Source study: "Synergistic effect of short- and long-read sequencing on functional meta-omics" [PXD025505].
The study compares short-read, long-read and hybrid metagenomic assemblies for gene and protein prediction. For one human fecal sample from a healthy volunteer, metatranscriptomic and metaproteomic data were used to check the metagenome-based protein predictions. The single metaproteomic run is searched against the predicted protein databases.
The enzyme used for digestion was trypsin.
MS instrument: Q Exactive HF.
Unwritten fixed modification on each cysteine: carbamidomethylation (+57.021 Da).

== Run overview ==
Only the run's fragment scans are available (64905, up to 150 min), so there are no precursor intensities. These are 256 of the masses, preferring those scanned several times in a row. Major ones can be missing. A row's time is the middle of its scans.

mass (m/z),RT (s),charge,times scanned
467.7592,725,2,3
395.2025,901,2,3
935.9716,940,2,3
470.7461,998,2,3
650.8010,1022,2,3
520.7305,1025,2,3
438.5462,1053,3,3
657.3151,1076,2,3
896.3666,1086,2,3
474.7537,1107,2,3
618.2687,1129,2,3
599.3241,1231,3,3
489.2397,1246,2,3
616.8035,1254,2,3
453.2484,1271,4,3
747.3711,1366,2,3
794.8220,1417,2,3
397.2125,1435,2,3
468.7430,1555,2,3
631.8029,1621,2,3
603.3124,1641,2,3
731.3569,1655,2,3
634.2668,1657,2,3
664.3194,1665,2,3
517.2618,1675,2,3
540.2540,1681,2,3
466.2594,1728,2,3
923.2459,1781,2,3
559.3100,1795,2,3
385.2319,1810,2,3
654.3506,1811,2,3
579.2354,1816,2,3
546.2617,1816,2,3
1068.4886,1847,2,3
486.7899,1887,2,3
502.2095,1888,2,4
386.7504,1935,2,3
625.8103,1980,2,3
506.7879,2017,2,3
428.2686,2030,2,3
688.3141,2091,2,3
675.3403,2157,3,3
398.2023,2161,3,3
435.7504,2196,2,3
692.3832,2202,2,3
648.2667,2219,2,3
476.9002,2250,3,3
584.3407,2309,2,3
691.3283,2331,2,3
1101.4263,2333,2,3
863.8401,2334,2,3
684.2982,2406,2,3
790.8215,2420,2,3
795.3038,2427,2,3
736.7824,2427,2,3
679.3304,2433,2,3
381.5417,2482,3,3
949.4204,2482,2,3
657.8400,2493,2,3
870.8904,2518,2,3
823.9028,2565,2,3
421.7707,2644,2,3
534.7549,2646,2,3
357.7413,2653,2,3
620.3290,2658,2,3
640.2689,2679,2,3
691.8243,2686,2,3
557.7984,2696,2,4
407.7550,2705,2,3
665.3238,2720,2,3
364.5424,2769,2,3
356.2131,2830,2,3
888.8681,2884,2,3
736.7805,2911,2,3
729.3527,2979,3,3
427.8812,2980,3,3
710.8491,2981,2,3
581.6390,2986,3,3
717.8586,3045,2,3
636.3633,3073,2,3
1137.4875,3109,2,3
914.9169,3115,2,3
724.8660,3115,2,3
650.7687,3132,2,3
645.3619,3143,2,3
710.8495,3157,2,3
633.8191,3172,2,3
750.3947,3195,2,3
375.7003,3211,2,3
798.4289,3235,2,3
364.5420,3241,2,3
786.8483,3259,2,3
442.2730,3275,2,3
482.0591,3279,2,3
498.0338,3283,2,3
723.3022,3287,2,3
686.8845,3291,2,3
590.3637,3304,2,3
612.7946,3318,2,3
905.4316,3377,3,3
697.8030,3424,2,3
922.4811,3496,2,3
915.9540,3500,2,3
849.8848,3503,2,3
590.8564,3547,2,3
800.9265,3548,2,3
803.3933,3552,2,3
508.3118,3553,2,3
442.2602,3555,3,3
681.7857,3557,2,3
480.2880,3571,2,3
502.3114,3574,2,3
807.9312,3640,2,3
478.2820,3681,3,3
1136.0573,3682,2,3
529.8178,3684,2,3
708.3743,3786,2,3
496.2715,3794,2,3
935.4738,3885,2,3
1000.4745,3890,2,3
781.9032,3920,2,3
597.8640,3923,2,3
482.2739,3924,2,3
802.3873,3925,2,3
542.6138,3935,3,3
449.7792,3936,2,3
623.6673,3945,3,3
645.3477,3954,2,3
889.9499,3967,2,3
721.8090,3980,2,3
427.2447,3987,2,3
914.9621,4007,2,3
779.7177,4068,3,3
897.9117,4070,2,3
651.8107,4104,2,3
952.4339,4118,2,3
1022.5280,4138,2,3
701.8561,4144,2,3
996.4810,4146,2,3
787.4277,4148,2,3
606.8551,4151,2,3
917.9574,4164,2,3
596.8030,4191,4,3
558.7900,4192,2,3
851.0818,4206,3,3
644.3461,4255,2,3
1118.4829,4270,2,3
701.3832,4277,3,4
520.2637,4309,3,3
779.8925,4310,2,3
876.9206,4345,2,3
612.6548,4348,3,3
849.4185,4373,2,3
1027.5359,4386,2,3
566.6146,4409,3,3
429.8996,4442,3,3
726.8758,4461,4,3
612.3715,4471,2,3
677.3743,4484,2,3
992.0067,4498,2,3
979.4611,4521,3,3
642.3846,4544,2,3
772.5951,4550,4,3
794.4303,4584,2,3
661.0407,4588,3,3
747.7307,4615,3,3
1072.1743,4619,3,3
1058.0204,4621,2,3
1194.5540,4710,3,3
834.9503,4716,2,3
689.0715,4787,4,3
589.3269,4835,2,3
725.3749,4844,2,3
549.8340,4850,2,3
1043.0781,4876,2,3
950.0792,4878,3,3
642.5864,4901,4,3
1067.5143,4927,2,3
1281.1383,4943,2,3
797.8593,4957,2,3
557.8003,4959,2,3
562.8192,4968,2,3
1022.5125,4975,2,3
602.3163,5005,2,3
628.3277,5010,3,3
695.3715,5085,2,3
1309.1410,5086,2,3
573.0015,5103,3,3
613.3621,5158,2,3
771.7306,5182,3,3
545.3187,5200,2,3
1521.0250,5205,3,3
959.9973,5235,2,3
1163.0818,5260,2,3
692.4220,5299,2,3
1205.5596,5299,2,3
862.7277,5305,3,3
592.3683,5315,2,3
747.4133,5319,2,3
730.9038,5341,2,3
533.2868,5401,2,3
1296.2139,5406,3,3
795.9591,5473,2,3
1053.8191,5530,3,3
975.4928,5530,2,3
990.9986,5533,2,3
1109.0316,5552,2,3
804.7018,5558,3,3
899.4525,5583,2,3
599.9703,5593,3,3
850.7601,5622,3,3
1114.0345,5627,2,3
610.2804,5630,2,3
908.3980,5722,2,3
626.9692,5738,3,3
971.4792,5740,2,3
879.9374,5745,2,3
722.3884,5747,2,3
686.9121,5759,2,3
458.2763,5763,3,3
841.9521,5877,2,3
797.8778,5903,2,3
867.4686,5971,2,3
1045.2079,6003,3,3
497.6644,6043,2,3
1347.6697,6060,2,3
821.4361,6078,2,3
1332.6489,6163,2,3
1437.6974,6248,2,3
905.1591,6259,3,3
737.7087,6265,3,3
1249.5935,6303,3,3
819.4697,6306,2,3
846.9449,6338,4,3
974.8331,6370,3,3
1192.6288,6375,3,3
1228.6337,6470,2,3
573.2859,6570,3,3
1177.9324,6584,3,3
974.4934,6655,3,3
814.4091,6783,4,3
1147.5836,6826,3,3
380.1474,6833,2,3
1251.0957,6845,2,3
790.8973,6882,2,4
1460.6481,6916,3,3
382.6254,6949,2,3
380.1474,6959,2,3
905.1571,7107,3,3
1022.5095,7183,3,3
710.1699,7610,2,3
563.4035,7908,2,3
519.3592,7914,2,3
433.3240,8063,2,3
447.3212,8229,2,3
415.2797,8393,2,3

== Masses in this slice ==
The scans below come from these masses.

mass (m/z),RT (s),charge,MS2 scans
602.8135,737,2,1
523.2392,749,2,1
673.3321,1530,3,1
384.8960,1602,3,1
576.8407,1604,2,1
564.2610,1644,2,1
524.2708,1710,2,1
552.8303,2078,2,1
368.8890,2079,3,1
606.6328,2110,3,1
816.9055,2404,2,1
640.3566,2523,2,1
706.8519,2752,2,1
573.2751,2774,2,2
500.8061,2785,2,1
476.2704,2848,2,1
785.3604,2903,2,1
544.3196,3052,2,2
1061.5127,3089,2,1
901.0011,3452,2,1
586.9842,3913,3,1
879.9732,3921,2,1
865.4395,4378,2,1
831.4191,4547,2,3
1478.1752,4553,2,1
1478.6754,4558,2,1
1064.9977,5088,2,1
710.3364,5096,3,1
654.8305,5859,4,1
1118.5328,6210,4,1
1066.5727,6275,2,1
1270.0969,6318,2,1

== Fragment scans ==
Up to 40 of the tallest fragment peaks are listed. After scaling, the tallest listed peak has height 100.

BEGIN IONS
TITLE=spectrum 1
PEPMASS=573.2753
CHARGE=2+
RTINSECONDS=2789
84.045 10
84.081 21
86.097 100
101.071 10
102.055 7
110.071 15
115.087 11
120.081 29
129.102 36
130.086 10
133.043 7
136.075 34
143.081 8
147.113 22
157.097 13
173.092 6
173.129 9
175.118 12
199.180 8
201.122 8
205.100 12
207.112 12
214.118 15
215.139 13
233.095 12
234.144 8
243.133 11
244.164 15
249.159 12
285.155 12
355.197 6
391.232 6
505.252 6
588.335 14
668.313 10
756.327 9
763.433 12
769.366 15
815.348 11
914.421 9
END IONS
Fragment matches: y1 +R (175.12), y4 +CGL (505.25), y5 +Y (668.31), y6 +T (769.37), b2 +AA (143.08), a2 (115.09), imm L/I (86.10), imm F (120.08), imm C(cam) (133.04), imm Y (136.08)
Putative IDs:
- AASFTYCGLR - 0.99

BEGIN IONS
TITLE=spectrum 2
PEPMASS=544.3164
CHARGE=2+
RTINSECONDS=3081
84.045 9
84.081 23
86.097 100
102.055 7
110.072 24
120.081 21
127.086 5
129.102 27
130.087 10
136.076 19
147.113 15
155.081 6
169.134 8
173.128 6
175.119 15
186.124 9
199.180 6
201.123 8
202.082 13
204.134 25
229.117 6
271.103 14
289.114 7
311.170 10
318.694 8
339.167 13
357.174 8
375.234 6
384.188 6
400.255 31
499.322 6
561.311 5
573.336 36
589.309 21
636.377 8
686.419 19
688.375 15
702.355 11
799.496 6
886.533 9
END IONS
Fragment matches: y1 +K (147.11), y2 +G (204.13), y4 +PV (400.26), y5 +V (499.32), y6 +H (636.38), y6^2 (318.69), y7^2 +I (375.23), b3 +[Gln->pyro-Glu]-QNI (339.17), b5 +IH (589.31), b6 +V (688.38), y1-18 (129.10), y1-17 (130.09), y2-18 (186.12), a1 (84.05), a3 (311.17), a5 (561.31), imm K-17 (84.08), imm L/I (86.10), imm H (110.07)
Putative IDs:
- [Gln->pyro-Glu]-QNIIHVPVGK - 0.99

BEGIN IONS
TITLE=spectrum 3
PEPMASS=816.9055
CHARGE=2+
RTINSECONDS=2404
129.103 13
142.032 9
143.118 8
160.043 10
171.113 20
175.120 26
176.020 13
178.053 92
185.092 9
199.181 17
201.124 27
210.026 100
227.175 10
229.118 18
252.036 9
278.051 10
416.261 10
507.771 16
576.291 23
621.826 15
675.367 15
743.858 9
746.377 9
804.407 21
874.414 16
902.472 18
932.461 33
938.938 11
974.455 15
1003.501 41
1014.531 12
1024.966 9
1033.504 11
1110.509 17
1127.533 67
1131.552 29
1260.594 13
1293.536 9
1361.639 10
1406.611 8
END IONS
Fragment matches: y1 +R (175.12), y6 (746.38), y8 +GV (902.47), y9 +M (1033.50), y12 +EDE (1406.61), b2 +LL (227.18), a2 (199.18)
Putative IDs:
- LLEDEMGVEEANKR - 0.90

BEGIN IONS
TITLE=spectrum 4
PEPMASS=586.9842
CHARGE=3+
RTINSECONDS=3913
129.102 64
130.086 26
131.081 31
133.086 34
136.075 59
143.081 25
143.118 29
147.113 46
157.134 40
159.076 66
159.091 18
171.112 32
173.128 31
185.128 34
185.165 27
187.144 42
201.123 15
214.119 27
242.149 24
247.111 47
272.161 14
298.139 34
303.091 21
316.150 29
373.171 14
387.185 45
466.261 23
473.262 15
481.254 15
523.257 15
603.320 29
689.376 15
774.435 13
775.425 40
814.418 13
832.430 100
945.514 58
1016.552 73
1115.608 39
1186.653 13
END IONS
Fragment matches: y1 +K (147.11), y4 +GVY (466.26), y5 +H (603.32), y8 +GTA (832.43), y9 +I (945.51), y9^2 (473.26), y10 +A (1016.55), y11 +V (1115.61), y12 +A (1186.65), b2 +TG (159.08), b4 +VD (373.17), b9 (814.42), y1-18 (129.10), y1-17 (130.09), a2 (131.08), AV-28 internal (143.12), LA-28 internal (157.13), AV internal (171.11), SL-28 internal (173.13), LA internal (185.13), SL internal (201.12), AVA internal (242.15), SLA internal (272.16), DSL-18 internal (298.14), DSL internal (316.15), DSLA internal (387.19), imm Y (136.08)
Putative IDs:
- TGVDSLAVAIGTAHGVYK - 0.99

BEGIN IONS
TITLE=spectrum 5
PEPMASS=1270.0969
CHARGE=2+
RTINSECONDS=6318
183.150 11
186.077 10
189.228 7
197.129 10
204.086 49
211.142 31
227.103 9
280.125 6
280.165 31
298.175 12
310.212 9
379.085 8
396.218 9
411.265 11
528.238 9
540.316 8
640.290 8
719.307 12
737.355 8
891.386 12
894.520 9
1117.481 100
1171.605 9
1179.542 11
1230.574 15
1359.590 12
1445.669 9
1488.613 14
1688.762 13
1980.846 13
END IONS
Fragment matches: y4 (528.24), y7 +FTD (891.39), y9 +PE (1117.48), y10 +L (1230.57), y11 +E (1359.59), y14 +SLE (1688.76), y16 +YE (1980.85), b2 +LP (211.14), b3 +V (310.21), b4 +T (411.27), b5-18 (540.32), a2 (183.15), PV internal (197.13), PE internal (227.10), PVT-18 internal (280.17), PVT internal (298.18)
Putative IDs:
- LPVTFYESLEELPEFTDYSMK as its M+1 isotope - 0.99

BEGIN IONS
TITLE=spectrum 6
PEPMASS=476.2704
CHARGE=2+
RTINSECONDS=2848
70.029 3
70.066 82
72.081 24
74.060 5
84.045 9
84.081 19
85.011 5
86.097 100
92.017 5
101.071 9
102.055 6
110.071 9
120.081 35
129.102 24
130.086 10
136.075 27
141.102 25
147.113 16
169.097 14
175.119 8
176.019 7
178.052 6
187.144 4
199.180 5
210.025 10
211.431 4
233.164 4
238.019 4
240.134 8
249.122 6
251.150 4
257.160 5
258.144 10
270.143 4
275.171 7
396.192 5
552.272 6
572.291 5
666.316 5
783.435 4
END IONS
Fragment matches: y1 +K (147.11), y2 +Q (275.17), y6 (783.44), b2 +PA (169.10), b3 +T (270.14), y1-18 (129.10), y1-17 (130.09), y2-18 (257.16), y2-17 (258.14), a2 (141.10), TF internal (249.12), TFF internal (396.19), imm P (70.07), imm T (74.06), imm Q-17 (84.05), imm K-17 (84.08), imm L/I (86.10), imm Q (101.07), imm F (120.08)
Putative IDs:
- PATFFIQK - 0.55

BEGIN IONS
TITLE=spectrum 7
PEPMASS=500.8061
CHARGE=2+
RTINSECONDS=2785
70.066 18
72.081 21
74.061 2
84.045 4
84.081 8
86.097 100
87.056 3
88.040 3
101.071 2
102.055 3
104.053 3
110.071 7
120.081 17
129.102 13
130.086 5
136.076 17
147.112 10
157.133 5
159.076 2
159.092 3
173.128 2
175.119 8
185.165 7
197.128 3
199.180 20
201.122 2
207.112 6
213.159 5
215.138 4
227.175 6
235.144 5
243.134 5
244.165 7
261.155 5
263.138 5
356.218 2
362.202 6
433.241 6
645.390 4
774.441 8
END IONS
Fragment matches: y1 +K (147.11), y2 +N (261.16), y3 +T (362.20), y4 +A (433.24), y6 +LV (645.39), y7 +E (774.44), b2 +IL (227.18), b3 +E (356.22), y1-18 (129.10), y1-17 (130.09), a2 (199.18), LV-28 internal (185.17), LV internal (213.16), LE-28 internal (215.14), LE internal (243.13), imm V (72.08), imm T (74.06), imm E-18 (84.05), imm K-17 (84.08), imm L/I (86.10), imm N (87.06), imm E (102.06)
Putative IDs:
- ILELVATNK - 0.99

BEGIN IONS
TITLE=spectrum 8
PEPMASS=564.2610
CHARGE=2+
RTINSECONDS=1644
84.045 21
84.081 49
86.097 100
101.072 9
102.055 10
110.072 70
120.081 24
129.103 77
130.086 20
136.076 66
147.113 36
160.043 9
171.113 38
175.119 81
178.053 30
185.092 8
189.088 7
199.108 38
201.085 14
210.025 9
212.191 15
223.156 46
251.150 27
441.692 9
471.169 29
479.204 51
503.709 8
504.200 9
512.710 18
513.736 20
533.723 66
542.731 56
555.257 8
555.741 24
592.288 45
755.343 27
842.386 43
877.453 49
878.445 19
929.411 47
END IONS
Fragment matches: y1 +R (175.12), y4 +GSC (479.20), y5 +L (592.29), y6 +Y (755.34), y7 +S (842.39), y8 +S (929.41), y9^2 +P (513.74), b2 +TP (199.11), a2 (171.11), precursor-18^2 (555.26), precursor-17^2 (555.74), PS internal (185.09), imm L/I (86.10), imm Y (136.08)
Putative IDs:
- TPSSYLGSCR - 0.99

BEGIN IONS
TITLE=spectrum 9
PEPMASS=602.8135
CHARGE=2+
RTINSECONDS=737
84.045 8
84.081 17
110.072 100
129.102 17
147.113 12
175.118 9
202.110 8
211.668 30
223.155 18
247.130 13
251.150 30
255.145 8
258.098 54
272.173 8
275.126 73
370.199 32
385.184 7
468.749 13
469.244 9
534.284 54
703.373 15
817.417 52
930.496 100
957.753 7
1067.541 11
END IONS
Fragment matches: y1 +R (175.12), y2 +P (272.17), y7 (703.37), y8 +N (817.42), y9 +L (930.50), y10^2 +H (534.28), b2 +HH (275.13), y2-17 (255.15), b3-18 (370.20), a2 (247.13), HL-28 internal (223.16), HL internal (251.15), imm H (110.07)
Putative IDs:
- HHLNGTATTPR - 0.99

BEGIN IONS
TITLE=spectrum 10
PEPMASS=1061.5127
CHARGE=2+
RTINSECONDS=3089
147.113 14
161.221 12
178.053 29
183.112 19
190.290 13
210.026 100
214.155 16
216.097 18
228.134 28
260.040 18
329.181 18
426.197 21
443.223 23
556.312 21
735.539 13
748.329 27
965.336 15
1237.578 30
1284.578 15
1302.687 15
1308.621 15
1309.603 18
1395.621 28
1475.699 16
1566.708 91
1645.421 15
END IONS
Fragment matches: y1 +K (147.11), y6 (748.33), y11 (1237.58), y12 +A (1308.62), y13 +S (1395.62), y15 +GN (1566.71), b2 +IN (228.13), b3 +T (329.18), b4 +N (443.22), b5 +I (556.31), b4-17 (426.20), NT internal (216.10)
Putative IDs:
- INTNIGNSATTSSIDEEVEK - 0.90

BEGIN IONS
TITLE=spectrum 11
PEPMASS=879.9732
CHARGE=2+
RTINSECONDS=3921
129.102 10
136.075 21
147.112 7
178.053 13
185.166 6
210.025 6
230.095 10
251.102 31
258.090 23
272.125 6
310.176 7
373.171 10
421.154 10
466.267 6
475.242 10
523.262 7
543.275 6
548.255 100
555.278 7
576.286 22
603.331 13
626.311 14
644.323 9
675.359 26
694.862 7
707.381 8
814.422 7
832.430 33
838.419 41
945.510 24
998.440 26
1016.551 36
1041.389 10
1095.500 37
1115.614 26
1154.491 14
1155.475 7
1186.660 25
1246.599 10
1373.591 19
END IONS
The same neutral mass as scan 4, in a different charge state and at about the same time. The peaks in common include scan 4's y1, y4, y5, y8, y9, y10, y11 and y12.
Fragment matches: y1 +K (147.11), y2 +Y (310.18), y4 +GV (466.27), y5 +H (603.33), y8 +GTA (832.43), y9 +I (945.51), y10 +A (1016.55), y11 +V (1115.61), y12 +A (1186.66), b4 (373.17), b7 +SLA (644.32), b9 +VA (814.42), y1-18 (129.10), b6-18 (555.28), b7-18 (626.31), GVD internal (272.13), imm Y (136.08)
Putative IDs:
- TGVDSLAVAIGTAHGVYK - 0.99

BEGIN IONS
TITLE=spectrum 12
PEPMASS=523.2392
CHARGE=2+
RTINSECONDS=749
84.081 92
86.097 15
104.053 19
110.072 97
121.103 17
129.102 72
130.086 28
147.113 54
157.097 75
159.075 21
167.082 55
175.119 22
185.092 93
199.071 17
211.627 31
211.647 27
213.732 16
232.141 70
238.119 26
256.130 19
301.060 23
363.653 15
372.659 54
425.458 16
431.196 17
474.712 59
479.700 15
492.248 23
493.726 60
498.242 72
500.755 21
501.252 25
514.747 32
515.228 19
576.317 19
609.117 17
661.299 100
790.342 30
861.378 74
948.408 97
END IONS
Fragment matches: y1 +R (175.12), y2 +G (232.14), y4 +HE (498.24), y5 +Y (661.30), y6 +E (790.34), y7 +A (861.38), y7^2 (431.20), y8^2 +S (474.71), b2 +PS (185.09), b3 +A (256.13), b2-18 (167.08), b3-18 (238.12), a2 (157.10), SA internal (159.08), imm H (110.07)
Putative IDs:
- PSAEYHEGR - 0.99

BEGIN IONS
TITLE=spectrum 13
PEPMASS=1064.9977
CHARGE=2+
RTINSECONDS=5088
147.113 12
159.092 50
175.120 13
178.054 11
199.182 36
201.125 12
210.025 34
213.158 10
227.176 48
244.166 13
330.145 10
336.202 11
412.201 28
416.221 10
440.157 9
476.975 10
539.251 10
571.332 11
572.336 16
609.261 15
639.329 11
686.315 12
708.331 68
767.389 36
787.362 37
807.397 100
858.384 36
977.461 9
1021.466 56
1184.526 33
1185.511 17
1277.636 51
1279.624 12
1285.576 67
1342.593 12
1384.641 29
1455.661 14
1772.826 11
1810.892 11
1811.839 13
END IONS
Fragment matches: y1 +K (147.11), y4 +DNY (539.25), y5 +F (686.32), y6 +T (787.36), y8 +YA (1021.47), y9 +Y (1184.53), y10 +T (1285.58), y11 +V (1384.64), b2 +LL (227.18), a2 (199.18)
Putative IDs:
- LLMNSDAVTYYATFDNYK - 0.99

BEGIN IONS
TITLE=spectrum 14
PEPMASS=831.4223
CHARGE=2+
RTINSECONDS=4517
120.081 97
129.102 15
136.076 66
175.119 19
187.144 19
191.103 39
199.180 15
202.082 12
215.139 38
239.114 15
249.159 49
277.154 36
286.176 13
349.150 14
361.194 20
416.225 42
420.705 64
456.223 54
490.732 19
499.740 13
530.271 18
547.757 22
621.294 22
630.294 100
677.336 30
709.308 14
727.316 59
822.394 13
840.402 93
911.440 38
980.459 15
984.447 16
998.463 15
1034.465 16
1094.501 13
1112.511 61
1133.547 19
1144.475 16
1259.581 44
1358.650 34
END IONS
Fragment matches: y2 +TA (191.10), b2 +HT (239.11), b7 (727.32), b8 +I (840.40), b8^2 (420.71), b9 +A (911.44), b9^2 (456.22), b10 +S (998.46), b10^2 (499.74), b11 +N (1112.51), b12 +F (1259.58), b12^2 (630.29), b13 +V (1358.65), y3-18 (286.18), b7-18 (709.31), b8-18 (822.39), b10-18 (980.46), b10-18^2 (490.73), b11-18 (1094.50), b11-18^2 (547.76), b12-18^2 (621.29), TL-28 internal (187.14), SN internal (202.08), TL internal (215.14), SNF internal (349.15), imm F (120.08)
Putative IDs:
- HTCGGTLIASNFVLTA - 0.99

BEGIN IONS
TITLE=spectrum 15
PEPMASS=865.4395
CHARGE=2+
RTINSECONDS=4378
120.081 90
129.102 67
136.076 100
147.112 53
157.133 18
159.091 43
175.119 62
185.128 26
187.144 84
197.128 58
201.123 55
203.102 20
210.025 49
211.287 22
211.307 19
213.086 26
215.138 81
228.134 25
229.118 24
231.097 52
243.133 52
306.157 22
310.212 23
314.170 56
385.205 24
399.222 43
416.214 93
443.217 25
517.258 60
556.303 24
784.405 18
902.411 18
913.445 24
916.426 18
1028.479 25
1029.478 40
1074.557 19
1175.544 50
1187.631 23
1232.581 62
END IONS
Fragment matches: y1 +K (147.11), y4 +PDG (416.21), y5 +T (517.26), y11 (1232.58), b3 +VDV (314.17), b4 +A (385.21), y1-18 (129.10), DVAI internal (399.22)
Putative IDs:
- VDVAILEACEITPDGK - 0.90

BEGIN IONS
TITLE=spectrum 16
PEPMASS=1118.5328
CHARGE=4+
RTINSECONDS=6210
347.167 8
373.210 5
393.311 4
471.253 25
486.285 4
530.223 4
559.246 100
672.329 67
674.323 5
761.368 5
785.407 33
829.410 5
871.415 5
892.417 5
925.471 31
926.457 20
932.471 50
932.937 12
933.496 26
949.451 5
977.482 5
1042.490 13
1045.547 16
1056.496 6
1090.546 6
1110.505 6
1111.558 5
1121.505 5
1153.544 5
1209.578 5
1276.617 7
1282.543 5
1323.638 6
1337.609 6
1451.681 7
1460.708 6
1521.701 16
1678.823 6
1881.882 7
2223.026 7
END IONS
Fragment matches: none made
Putative IDs: unidentified

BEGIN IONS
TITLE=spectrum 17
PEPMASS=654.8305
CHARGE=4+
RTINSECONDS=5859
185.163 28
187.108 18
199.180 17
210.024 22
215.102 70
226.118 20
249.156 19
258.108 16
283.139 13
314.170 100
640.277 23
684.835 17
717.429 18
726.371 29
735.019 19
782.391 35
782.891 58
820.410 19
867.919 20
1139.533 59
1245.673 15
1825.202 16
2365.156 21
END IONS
Fragment matches: y6 (726.37), y9 +FEH (1139.53), y13^2 (782.39), y15^2 +GN (867.92), y19^3 (735.02), b2 +VD (215.10), b3 +V (314.17), a2 (187.11), PQ internal (226.12), PQG internal (283.14), PQGWGN internal (640.28), y13^2 isotope (782.89)
Putative IDs:
- VDVVPQGWGNPVEVFEHALEHEK as its M+1 isotope - 0.90

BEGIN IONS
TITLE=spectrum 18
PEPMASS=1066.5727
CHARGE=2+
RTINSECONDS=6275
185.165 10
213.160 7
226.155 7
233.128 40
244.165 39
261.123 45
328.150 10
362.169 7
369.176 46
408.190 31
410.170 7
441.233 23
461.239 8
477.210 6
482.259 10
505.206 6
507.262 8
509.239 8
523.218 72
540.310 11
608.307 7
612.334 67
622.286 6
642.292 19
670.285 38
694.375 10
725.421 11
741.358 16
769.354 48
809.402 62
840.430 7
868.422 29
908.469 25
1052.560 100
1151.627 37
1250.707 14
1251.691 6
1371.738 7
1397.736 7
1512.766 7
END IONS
Fragment matches: y2 +PK (244.17), y6 (612.33), y7 +L (725.42), y10 +PTE (1052.56), y11 +V (1151.63), y12 +V (1250.71), b2 +VI (213.16), y2-18 (226.16), y4-17 (441.23), a2 (185.17), PTE internal (328.15), DFV internal (362.17), PGVD internal (369.18), PYF internal (408.19), FDF internal (410.17), DFVV internal (461.24), FDFV internal (509.24), PYFD internal (523.22), PYFDF internal (670.29), PYFDFV internal (769.35)
Putative IDs:
- VIPYFDFVVPTELPGVDPK - 0.90

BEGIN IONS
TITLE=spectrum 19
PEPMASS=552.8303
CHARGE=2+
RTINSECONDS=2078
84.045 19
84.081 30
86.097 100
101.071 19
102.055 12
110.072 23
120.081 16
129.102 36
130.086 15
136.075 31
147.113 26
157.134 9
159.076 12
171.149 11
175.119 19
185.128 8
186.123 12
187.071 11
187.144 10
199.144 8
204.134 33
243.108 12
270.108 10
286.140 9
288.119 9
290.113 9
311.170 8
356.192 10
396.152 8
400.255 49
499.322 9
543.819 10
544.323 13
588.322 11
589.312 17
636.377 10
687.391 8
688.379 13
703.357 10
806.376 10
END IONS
Relative to scan 2, the neutral mass is about 17.03 Da heavier. Recurring here: that scan's y1, y2, y4, y5 and y6. Shifted by that mass: scan 2's b3 to 356.19.
Fragment matches: y1 +K (147.11), y2 +G (204.13), y4 +PV (400.26), y5 +V (499.32), y6 +H (636.38), b2 +QN (243.11), b3 +I (356.19), y1-18 (129.10), y1-17 (130.09), y2-18 (186.12), b5-18 (588.32), b5-17 (589.31), b6-18 (687.39), b6-17 (688.38), a1 (101.07), precursor-18^2 (543.82), imm Q-17 (84.05), imm K-17 (84.08), imm L/I (86.10), imm H (110.07), precursor-18^2 isotope (544.32)
Putative IDs:
- QNIIHVPVGK - 0.99

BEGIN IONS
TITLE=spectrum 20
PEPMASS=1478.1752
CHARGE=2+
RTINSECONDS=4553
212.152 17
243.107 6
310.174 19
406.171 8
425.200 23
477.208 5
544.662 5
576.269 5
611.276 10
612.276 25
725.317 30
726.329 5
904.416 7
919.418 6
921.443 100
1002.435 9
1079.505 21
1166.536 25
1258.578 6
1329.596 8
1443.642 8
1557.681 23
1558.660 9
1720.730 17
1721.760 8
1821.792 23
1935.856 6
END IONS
Fragment matches: y2 +YK (310.17), y3 +D (425.20), y4 +W (611.28), y5 +N (725.32), y7 +PV (921.44), y9 +GT (1079.51), y10 +S (1166.54), y11 +Y (1329.60), y12 +N (1443.64), y13 +N (1557.68), y14 +Y (1720.73), y15 +T (1821.79), b8 (919.42), y7-17 (904.42), b9-18 (1002.44), NQ internal (243.11), YNQ internal (406.17), YNQA internal (477.21), PVNWD internal (612.28)
Putative IDs:
- VVYNQADETLTYNNYSGTPVNWDYK as its M+1 isotope - 0.85
- VVYN[Deamidated]QADETLTYNNYSGTPVNWDYK - 0.05
A deamidated peptide is hard to tell from a heavier isotope of the unmodified one.

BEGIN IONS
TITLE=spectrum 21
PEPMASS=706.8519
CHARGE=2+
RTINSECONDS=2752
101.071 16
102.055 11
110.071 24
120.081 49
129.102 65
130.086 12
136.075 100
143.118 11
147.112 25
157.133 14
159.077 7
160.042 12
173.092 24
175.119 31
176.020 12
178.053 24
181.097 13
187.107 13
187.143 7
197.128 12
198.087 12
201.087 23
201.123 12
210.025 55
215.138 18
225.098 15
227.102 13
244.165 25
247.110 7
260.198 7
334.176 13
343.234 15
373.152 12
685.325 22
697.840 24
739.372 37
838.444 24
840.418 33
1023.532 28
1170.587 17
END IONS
Fragment matches: y1 +R (175.12), y6 (739.37), y7 +V (838.44), y10 +FGQ (1170.59), b2-18 (225.10), b3-17 (373.15), a1 (101.07), precursor-18^2 (697.84), imm F (120.08), imm Y (136.08)
Putative IDs:
- QNFGQVSNSYIR - 0.90

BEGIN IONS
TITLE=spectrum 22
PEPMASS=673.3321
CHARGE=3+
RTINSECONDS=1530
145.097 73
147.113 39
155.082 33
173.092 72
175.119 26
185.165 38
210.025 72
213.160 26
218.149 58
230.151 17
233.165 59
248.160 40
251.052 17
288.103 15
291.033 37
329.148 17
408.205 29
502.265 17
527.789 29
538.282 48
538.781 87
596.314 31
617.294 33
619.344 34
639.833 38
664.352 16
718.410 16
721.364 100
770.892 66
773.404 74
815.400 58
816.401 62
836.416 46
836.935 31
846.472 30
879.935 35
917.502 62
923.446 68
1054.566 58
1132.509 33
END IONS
Fragment matches: y1 +K (147.11), y2 +A (218.15), y6 (619.34), y7 +V (718.41), y8 +Q (846.47), y9 +A (917.50), y10 +H (1054.57), y10^2 (527.79), y11^2 +H (596.31), y12^2 +S (639.83), y13^2 +Y (721.36), y14^2 +V (770.89), y15^2 +M (836.42), y16^2 +S (879.94), y17^2 +S (923.45), b2 +AT (173.09), b2-18 (155.08), b4-18 (329.15), a2 (145.10)
Putative IDs:
- ATSSMVYSHHAQVSNSIAK - 0.99

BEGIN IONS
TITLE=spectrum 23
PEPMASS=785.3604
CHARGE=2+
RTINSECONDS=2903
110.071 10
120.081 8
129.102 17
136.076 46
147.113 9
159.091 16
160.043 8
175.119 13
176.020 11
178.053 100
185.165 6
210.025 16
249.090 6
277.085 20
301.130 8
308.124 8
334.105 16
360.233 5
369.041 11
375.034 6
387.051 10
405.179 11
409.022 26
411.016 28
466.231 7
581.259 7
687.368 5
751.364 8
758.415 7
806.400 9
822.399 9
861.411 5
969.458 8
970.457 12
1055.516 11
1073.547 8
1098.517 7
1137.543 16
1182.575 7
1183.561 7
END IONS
Fragment matches: y1 +K (147.11), y4 +TAM[Oxidation] (466.23), y5 +D (581.26), y7 +GI (751.36), y8 +A (822.40), y11 +SDI (1137.54), b2 +M[Oxidation]E (277.09), b3 +G (334.11), y1-18 (129.10), y7-64 (687.37), y11-64 (1073.55), a2 (249.09)
Putative IDs:
- M[Oxidation]EGVSDIAGIDTAM[Oxidation]K - 0.99

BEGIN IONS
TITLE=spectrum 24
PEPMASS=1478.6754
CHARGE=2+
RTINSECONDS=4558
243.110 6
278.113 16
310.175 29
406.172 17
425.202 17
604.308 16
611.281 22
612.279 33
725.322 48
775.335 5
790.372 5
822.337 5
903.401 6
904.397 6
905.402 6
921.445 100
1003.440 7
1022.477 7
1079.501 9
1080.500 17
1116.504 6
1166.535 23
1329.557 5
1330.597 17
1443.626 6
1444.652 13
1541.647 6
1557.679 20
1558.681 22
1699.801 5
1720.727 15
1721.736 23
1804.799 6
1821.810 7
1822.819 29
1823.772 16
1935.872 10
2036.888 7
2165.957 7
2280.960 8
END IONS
Fragment matches: y2 +YK (310.18), y3 +D (425.20), y4 +W (611.28), y5 +N (725.32), y7 +PV (921.45), y8 +T (1022.48), y9 +G (1079.50), y10 +S (1166.54), y12 +NY (1443.63), y13 +N[Deamidated] (1558.68), y14 +Y (1721.74), y16 +LT (1935.87), y17 +T (2036.89), y18 +E (2165.96), y19 +D (2280.96), b5 (604.31), b7 +AD (790.37), y13-17 (1541.65), y15-18 (1804.80), b9-17 (1003.44), b10-17 (1116.50), NQ internal (243.11), YN internal (278.11), YNQ internal (406.17), PVNWD internal (612.28), PVNWDY internal (775.34), y9 isotope (1080.50)
Putative IDs:
- VVYNQADETLTYN[Deamidated]NYSGTPVNWDYK as its M+1 isotope - 0.55
- VVYNQADETLTYNN[Deamidated]YSGTPVNWDYK as its M+1 isotope - 0.35

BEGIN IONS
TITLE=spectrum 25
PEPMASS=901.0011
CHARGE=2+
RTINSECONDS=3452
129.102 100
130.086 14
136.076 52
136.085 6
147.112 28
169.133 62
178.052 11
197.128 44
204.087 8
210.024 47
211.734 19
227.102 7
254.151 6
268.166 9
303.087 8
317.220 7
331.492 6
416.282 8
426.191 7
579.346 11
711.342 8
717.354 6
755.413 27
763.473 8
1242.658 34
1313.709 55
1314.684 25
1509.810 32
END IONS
Fragment matches: y1 +K (147.11), y3 +GI (317.22), y4 +V (416.28), y5 +Y (579.35), y7 +AI (763.47), y12 (1242.66), y13 +A (1313.71), y15 +PV (1509.81), y15^2 (755.41), y1-18 (129.10), y1-17 (130.09), PV-28 internal (169.13), PV internal (197.13), PVA internal (268.17), imm Y (136.08)
Putative IDs:
- YKPVAGGTTYAIYVGIK - 0.99

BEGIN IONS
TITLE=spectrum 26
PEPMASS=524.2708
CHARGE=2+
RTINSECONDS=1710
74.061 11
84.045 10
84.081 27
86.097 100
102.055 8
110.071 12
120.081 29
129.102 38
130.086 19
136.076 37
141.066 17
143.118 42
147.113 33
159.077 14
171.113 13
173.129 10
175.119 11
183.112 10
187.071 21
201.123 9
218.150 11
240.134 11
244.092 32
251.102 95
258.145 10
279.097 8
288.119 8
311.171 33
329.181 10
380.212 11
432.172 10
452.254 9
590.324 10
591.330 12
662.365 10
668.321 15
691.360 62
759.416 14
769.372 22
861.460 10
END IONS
Fragment matches: y1 +K (147.11), y7 (691.36), y9 +GI (861.46), b2 +AD (187.07), b3 +G (244.09), y1-18 (129.10), y1-17 (130.09), a2 (159.08), IGS-18 internal (240.13), IGS internal (258.15), TDA internal (288.12), imm T (74.06), imm K-17 (84.08), imm L/I (86.10)
Putative IDs:
- ADGIGSTDAIK - 0.90

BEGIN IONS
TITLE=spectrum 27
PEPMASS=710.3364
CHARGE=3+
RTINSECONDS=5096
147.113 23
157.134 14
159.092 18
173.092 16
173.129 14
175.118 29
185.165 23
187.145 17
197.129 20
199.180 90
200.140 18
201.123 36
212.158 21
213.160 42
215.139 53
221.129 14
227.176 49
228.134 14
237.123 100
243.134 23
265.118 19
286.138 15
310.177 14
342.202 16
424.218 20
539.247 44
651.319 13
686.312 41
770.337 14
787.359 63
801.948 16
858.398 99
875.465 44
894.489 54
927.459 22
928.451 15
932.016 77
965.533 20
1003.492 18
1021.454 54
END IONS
Same neutral mass as scan 13, in a different charge state and at about the same time. The peaks in common include scan 13's b2, y1, y4, y5, y6 and y8.
Fragment matches: y1 +K (147.11), y2 +Y (310.18), y3 +N (424.22), y4 +D (539.25), y5 +F (686.31), y6 +T (787.36), y7 +A (858.40), y8 +Y (1021.45), b2 +LL (227.18), y6-17 (770.34), b9-18 (927.46), b9-17 (928.45), a2 (199.18), AT internal (173.09), VT-28 internal (173.13), VT internal (201.12), TY-28 internal (237.12), TY internal (265.12), DAV internal (286.14)
Putative IDs:
- LLMNSDAVTYYATFDNYK - 0.99

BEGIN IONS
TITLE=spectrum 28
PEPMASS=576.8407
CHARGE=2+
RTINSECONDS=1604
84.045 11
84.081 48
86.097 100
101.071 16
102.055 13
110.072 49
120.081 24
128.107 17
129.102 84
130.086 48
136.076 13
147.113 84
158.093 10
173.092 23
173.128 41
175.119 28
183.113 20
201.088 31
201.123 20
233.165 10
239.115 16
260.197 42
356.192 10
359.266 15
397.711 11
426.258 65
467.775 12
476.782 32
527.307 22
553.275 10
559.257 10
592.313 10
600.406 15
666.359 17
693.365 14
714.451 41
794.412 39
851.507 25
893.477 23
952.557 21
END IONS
Fragment matches: y1 +K (147.11), y2 +L (260.20), y3 +V (359.27), y5 +LQ (600.41), y6 +N (714.45), y7 +H (851.51), y7^2 (426.26), y8 +T (952.56), y8^2 (476.78), y9^2 +T (527.31), b2 +VT (201.12), b5 +THN (553.28), b6 +L (666.36), b7 +Q (794.41), b7^2 (397.71), b8 +V (893.48), y1-18 (129.10), y1-17 (130.09), y8-18^2 (467.78), b2-18 (183.11), a2 (173.13), TH internal (239.12), NLQ internal (356.19), imm Q-17 (84.05), imm K-17 (84.08), imm L/I (86.10), imm Q (101.07), imm H (110.07)
Putative IDs:
- VTTHNLQVLK - 0.99

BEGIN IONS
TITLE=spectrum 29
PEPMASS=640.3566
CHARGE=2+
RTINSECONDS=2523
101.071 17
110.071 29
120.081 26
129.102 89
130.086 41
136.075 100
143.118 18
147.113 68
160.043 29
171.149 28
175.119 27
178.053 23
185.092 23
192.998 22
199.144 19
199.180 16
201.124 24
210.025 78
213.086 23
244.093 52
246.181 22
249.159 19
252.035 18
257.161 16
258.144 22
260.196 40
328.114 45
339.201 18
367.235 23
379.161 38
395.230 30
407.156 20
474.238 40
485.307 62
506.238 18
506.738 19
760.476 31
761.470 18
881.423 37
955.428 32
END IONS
Fragment matches: y1 +K (147.11), y4 +PIQ (485.31), y6 +FK (760.48), b3 +AGD (244.09), b4 +Y (407.16), y1-18 (129.10), y1-17 (130.09), y2-18 (257.16), y2-17 (258.14), a2 (101.07), a4 (379.16), PIQ internal (339.20), imm F (120.08), imm Y (136.08)
Putative IDs:
- AGDYIFKPIQK - 0.99

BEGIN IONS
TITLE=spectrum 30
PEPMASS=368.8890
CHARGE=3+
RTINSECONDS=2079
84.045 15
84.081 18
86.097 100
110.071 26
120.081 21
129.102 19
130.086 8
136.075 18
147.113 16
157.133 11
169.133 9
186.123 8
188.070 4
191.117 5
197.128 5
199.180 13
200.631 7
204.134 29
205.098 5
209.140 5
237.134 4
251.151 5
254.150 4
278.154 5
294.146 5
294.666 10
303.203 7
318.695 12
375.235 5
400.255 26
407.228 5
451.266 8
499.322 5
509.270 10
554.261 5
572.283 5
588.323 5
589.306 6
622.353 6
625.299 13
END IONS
The same neutral mass as scan 19, at another charge and at about the same time. Recurring here: that scan's y1, y2, y4 and y5.
Fragment matches: y1 +K (147.11), y2 +G (204.13), y3 +V (303.20), y4 +P (400.26), y4^2 (200.63), y5 +V (499.32), y6^2 +H (318.70), y7^2 +I (375.24), b8^2 (451.27), y1-18 (129.10), y1-17 (130.09), y2-18 (186.12), b5-18 (588.32), b5-17 (589.31), b5-18^2 (294.67), VP-28 internal (169.13), VP internal (197.13), HV-28 internal (209.14), HV internal (237.13), IH internal (251.15), PVG internal (254.15), imm Q-17 (84.05), imm K-17 (84.08), imm L/I (86.10), imm H (110.07)
Putative IDs:
- QNIIHVPVGK - 0.99

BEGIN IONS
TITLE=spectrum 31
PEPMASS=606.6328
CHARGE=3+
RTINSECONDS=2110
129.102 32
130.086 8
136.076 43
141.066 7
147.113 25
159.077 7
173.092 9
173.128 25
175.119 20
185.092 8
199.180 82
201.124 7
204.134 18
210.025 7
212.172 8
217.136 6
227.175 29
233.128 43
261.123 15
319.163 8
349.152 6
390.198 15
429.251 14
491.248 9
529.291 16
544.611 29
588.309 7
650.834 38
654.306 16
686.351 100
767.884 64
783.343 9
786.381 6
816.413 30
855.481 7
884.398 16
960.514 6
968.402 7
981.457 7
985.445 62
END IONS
Fragment matches: y1 +R (175.12), y6 (588.31), y8^2 +LR (429.25), y10^2 +AE (529.29), y12^2 +NE (650.83), y13^2 +A (686.35), y14^2 +Y (767.88), y15^2 +P (816.41), y15^3 (544.61), a2 (159.08), TA internal (173.09), PY-28 internal (233.13), PY internal (261.12), YAN internal (349.15), imm Y (136.08)
Putative IDs:
- ADPYANEAELRPGTASR - 0.99
Probable co-eluting peptide: LITTEYTADGK, charge 2, m/z 606.31; its peaks: y1 (147.11), y2 (204.13), b2 (227.18), y3 (319.16), y4 (390.20), y5 (491.25), y6 (654.31), y8 (884.40), y9 (985.45)

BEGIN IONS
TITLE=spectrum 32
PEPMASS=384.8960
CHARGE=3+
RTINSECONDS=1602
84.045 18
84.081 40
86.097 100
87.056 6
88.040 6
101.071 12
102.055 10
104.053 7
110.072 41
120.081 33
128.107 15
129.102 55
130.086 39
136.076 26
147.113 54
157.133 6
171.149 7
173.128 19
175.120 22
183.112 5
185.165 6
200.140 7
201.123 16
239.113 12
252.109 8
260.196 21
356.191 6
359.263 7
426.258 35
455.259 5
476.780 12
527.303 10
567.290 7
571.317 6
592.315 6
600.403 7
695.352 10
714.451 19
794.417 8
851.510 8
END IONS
Same neutral mass as scan 28, at another charge and at about the same time. Recurring here: that scan's y2, y3, y5, y6, y7, y7^2, y8^2 and y9^2.
Fragment matches: y1 +K (147.11), y2 +L (260.20), y3 +V (359.26), y5 +LQ (600.40), y6 +N (714.45), y7 +H (851.51), y7^2 (426.26), y8^2 +T (476.78), y9^2 +T (527.30), b2 +VT (201.12), b7 (794.42), y1-18 (129.10), y1-17 (130.09), b2-18 (183.11), a2 (173.13), TH internal (239.11), HN internal (252.11), NLQ internal (356.19), NLQV internal (455.26), imm Q-17 (84.05), imm K-17 (84.08), imm L/I (86.10), imm N (87.06), imm Q (101.07), imm H (110.07)
Putative IDs:
- VTTHNLQVLK - 0.99

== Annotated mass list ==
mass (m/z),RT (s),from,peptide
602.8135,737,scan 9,HHLNGTATTPR
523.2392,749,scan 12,PSAEYHEGR
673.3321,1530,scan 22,ATSSMVYSHHAQVSNSIAK
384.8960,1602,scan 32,VTTHNLQVLK
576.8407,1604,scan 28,VTTHNLQVLK
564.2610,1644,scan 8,TPSSYLGSCR
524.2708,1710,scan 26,ADGIGSTDAIK
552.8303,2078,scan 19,QNIIHVPVGK
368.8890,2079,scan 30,QNIIHVPVGK
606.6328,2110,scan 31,ADPYANEAELRPGTASR
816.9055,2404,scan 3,LLEDEMGVEEANKR
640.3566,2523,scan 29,AGDYIFKPIQK
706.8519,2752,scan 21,QNFGQVSNSYIR
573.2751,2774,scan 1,AASFTYCGLR
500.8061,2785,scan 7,ILELVATNK
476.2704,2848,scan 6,PATFFIQK (uncertain)
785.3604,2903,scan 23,M[Oxidation]EGVSDIAGIDTAM[Oxidation]K
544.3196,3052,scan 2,[Gln->pyro-Glu]-QNIIHVPVGK
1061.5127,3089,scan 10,INTNIGNSATTSSIDEEVEK
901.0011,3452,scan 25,YKPVAGGTTYAIYVGIK
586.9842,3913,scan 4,TGVDSLAVAIGTAHGVYK
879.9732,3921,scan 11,TGVDSLAVAIGTAHGVYK
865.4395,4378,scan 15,VDVAILEACEITPDGK
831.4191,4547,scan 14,HTCGGTLIASNFVLTA
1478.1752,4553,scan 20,VVYNQADETLTYNNYSGTPVNWDYK as its M+1 isotope
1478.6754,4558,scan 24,VVYNQADETLTYN[Deamidated]NYSGTPVNWDYK as its M+1 isotope (uncertain)
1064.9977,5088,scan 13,LLMNSDAVTYYATFDNYK
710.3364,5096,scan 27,LLMNSDAVTYYATFDNYK
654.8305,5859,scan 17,VDVVPQGWGNPVEVFEHALEHEK as its M+1 isotope
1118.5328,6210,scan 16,unlabelled
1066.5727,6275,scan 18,VIPYFDFVVPTELPGVDPK
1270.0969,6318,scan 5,LPVTFYESLEELPEFTDYSMK as its M+1 isotope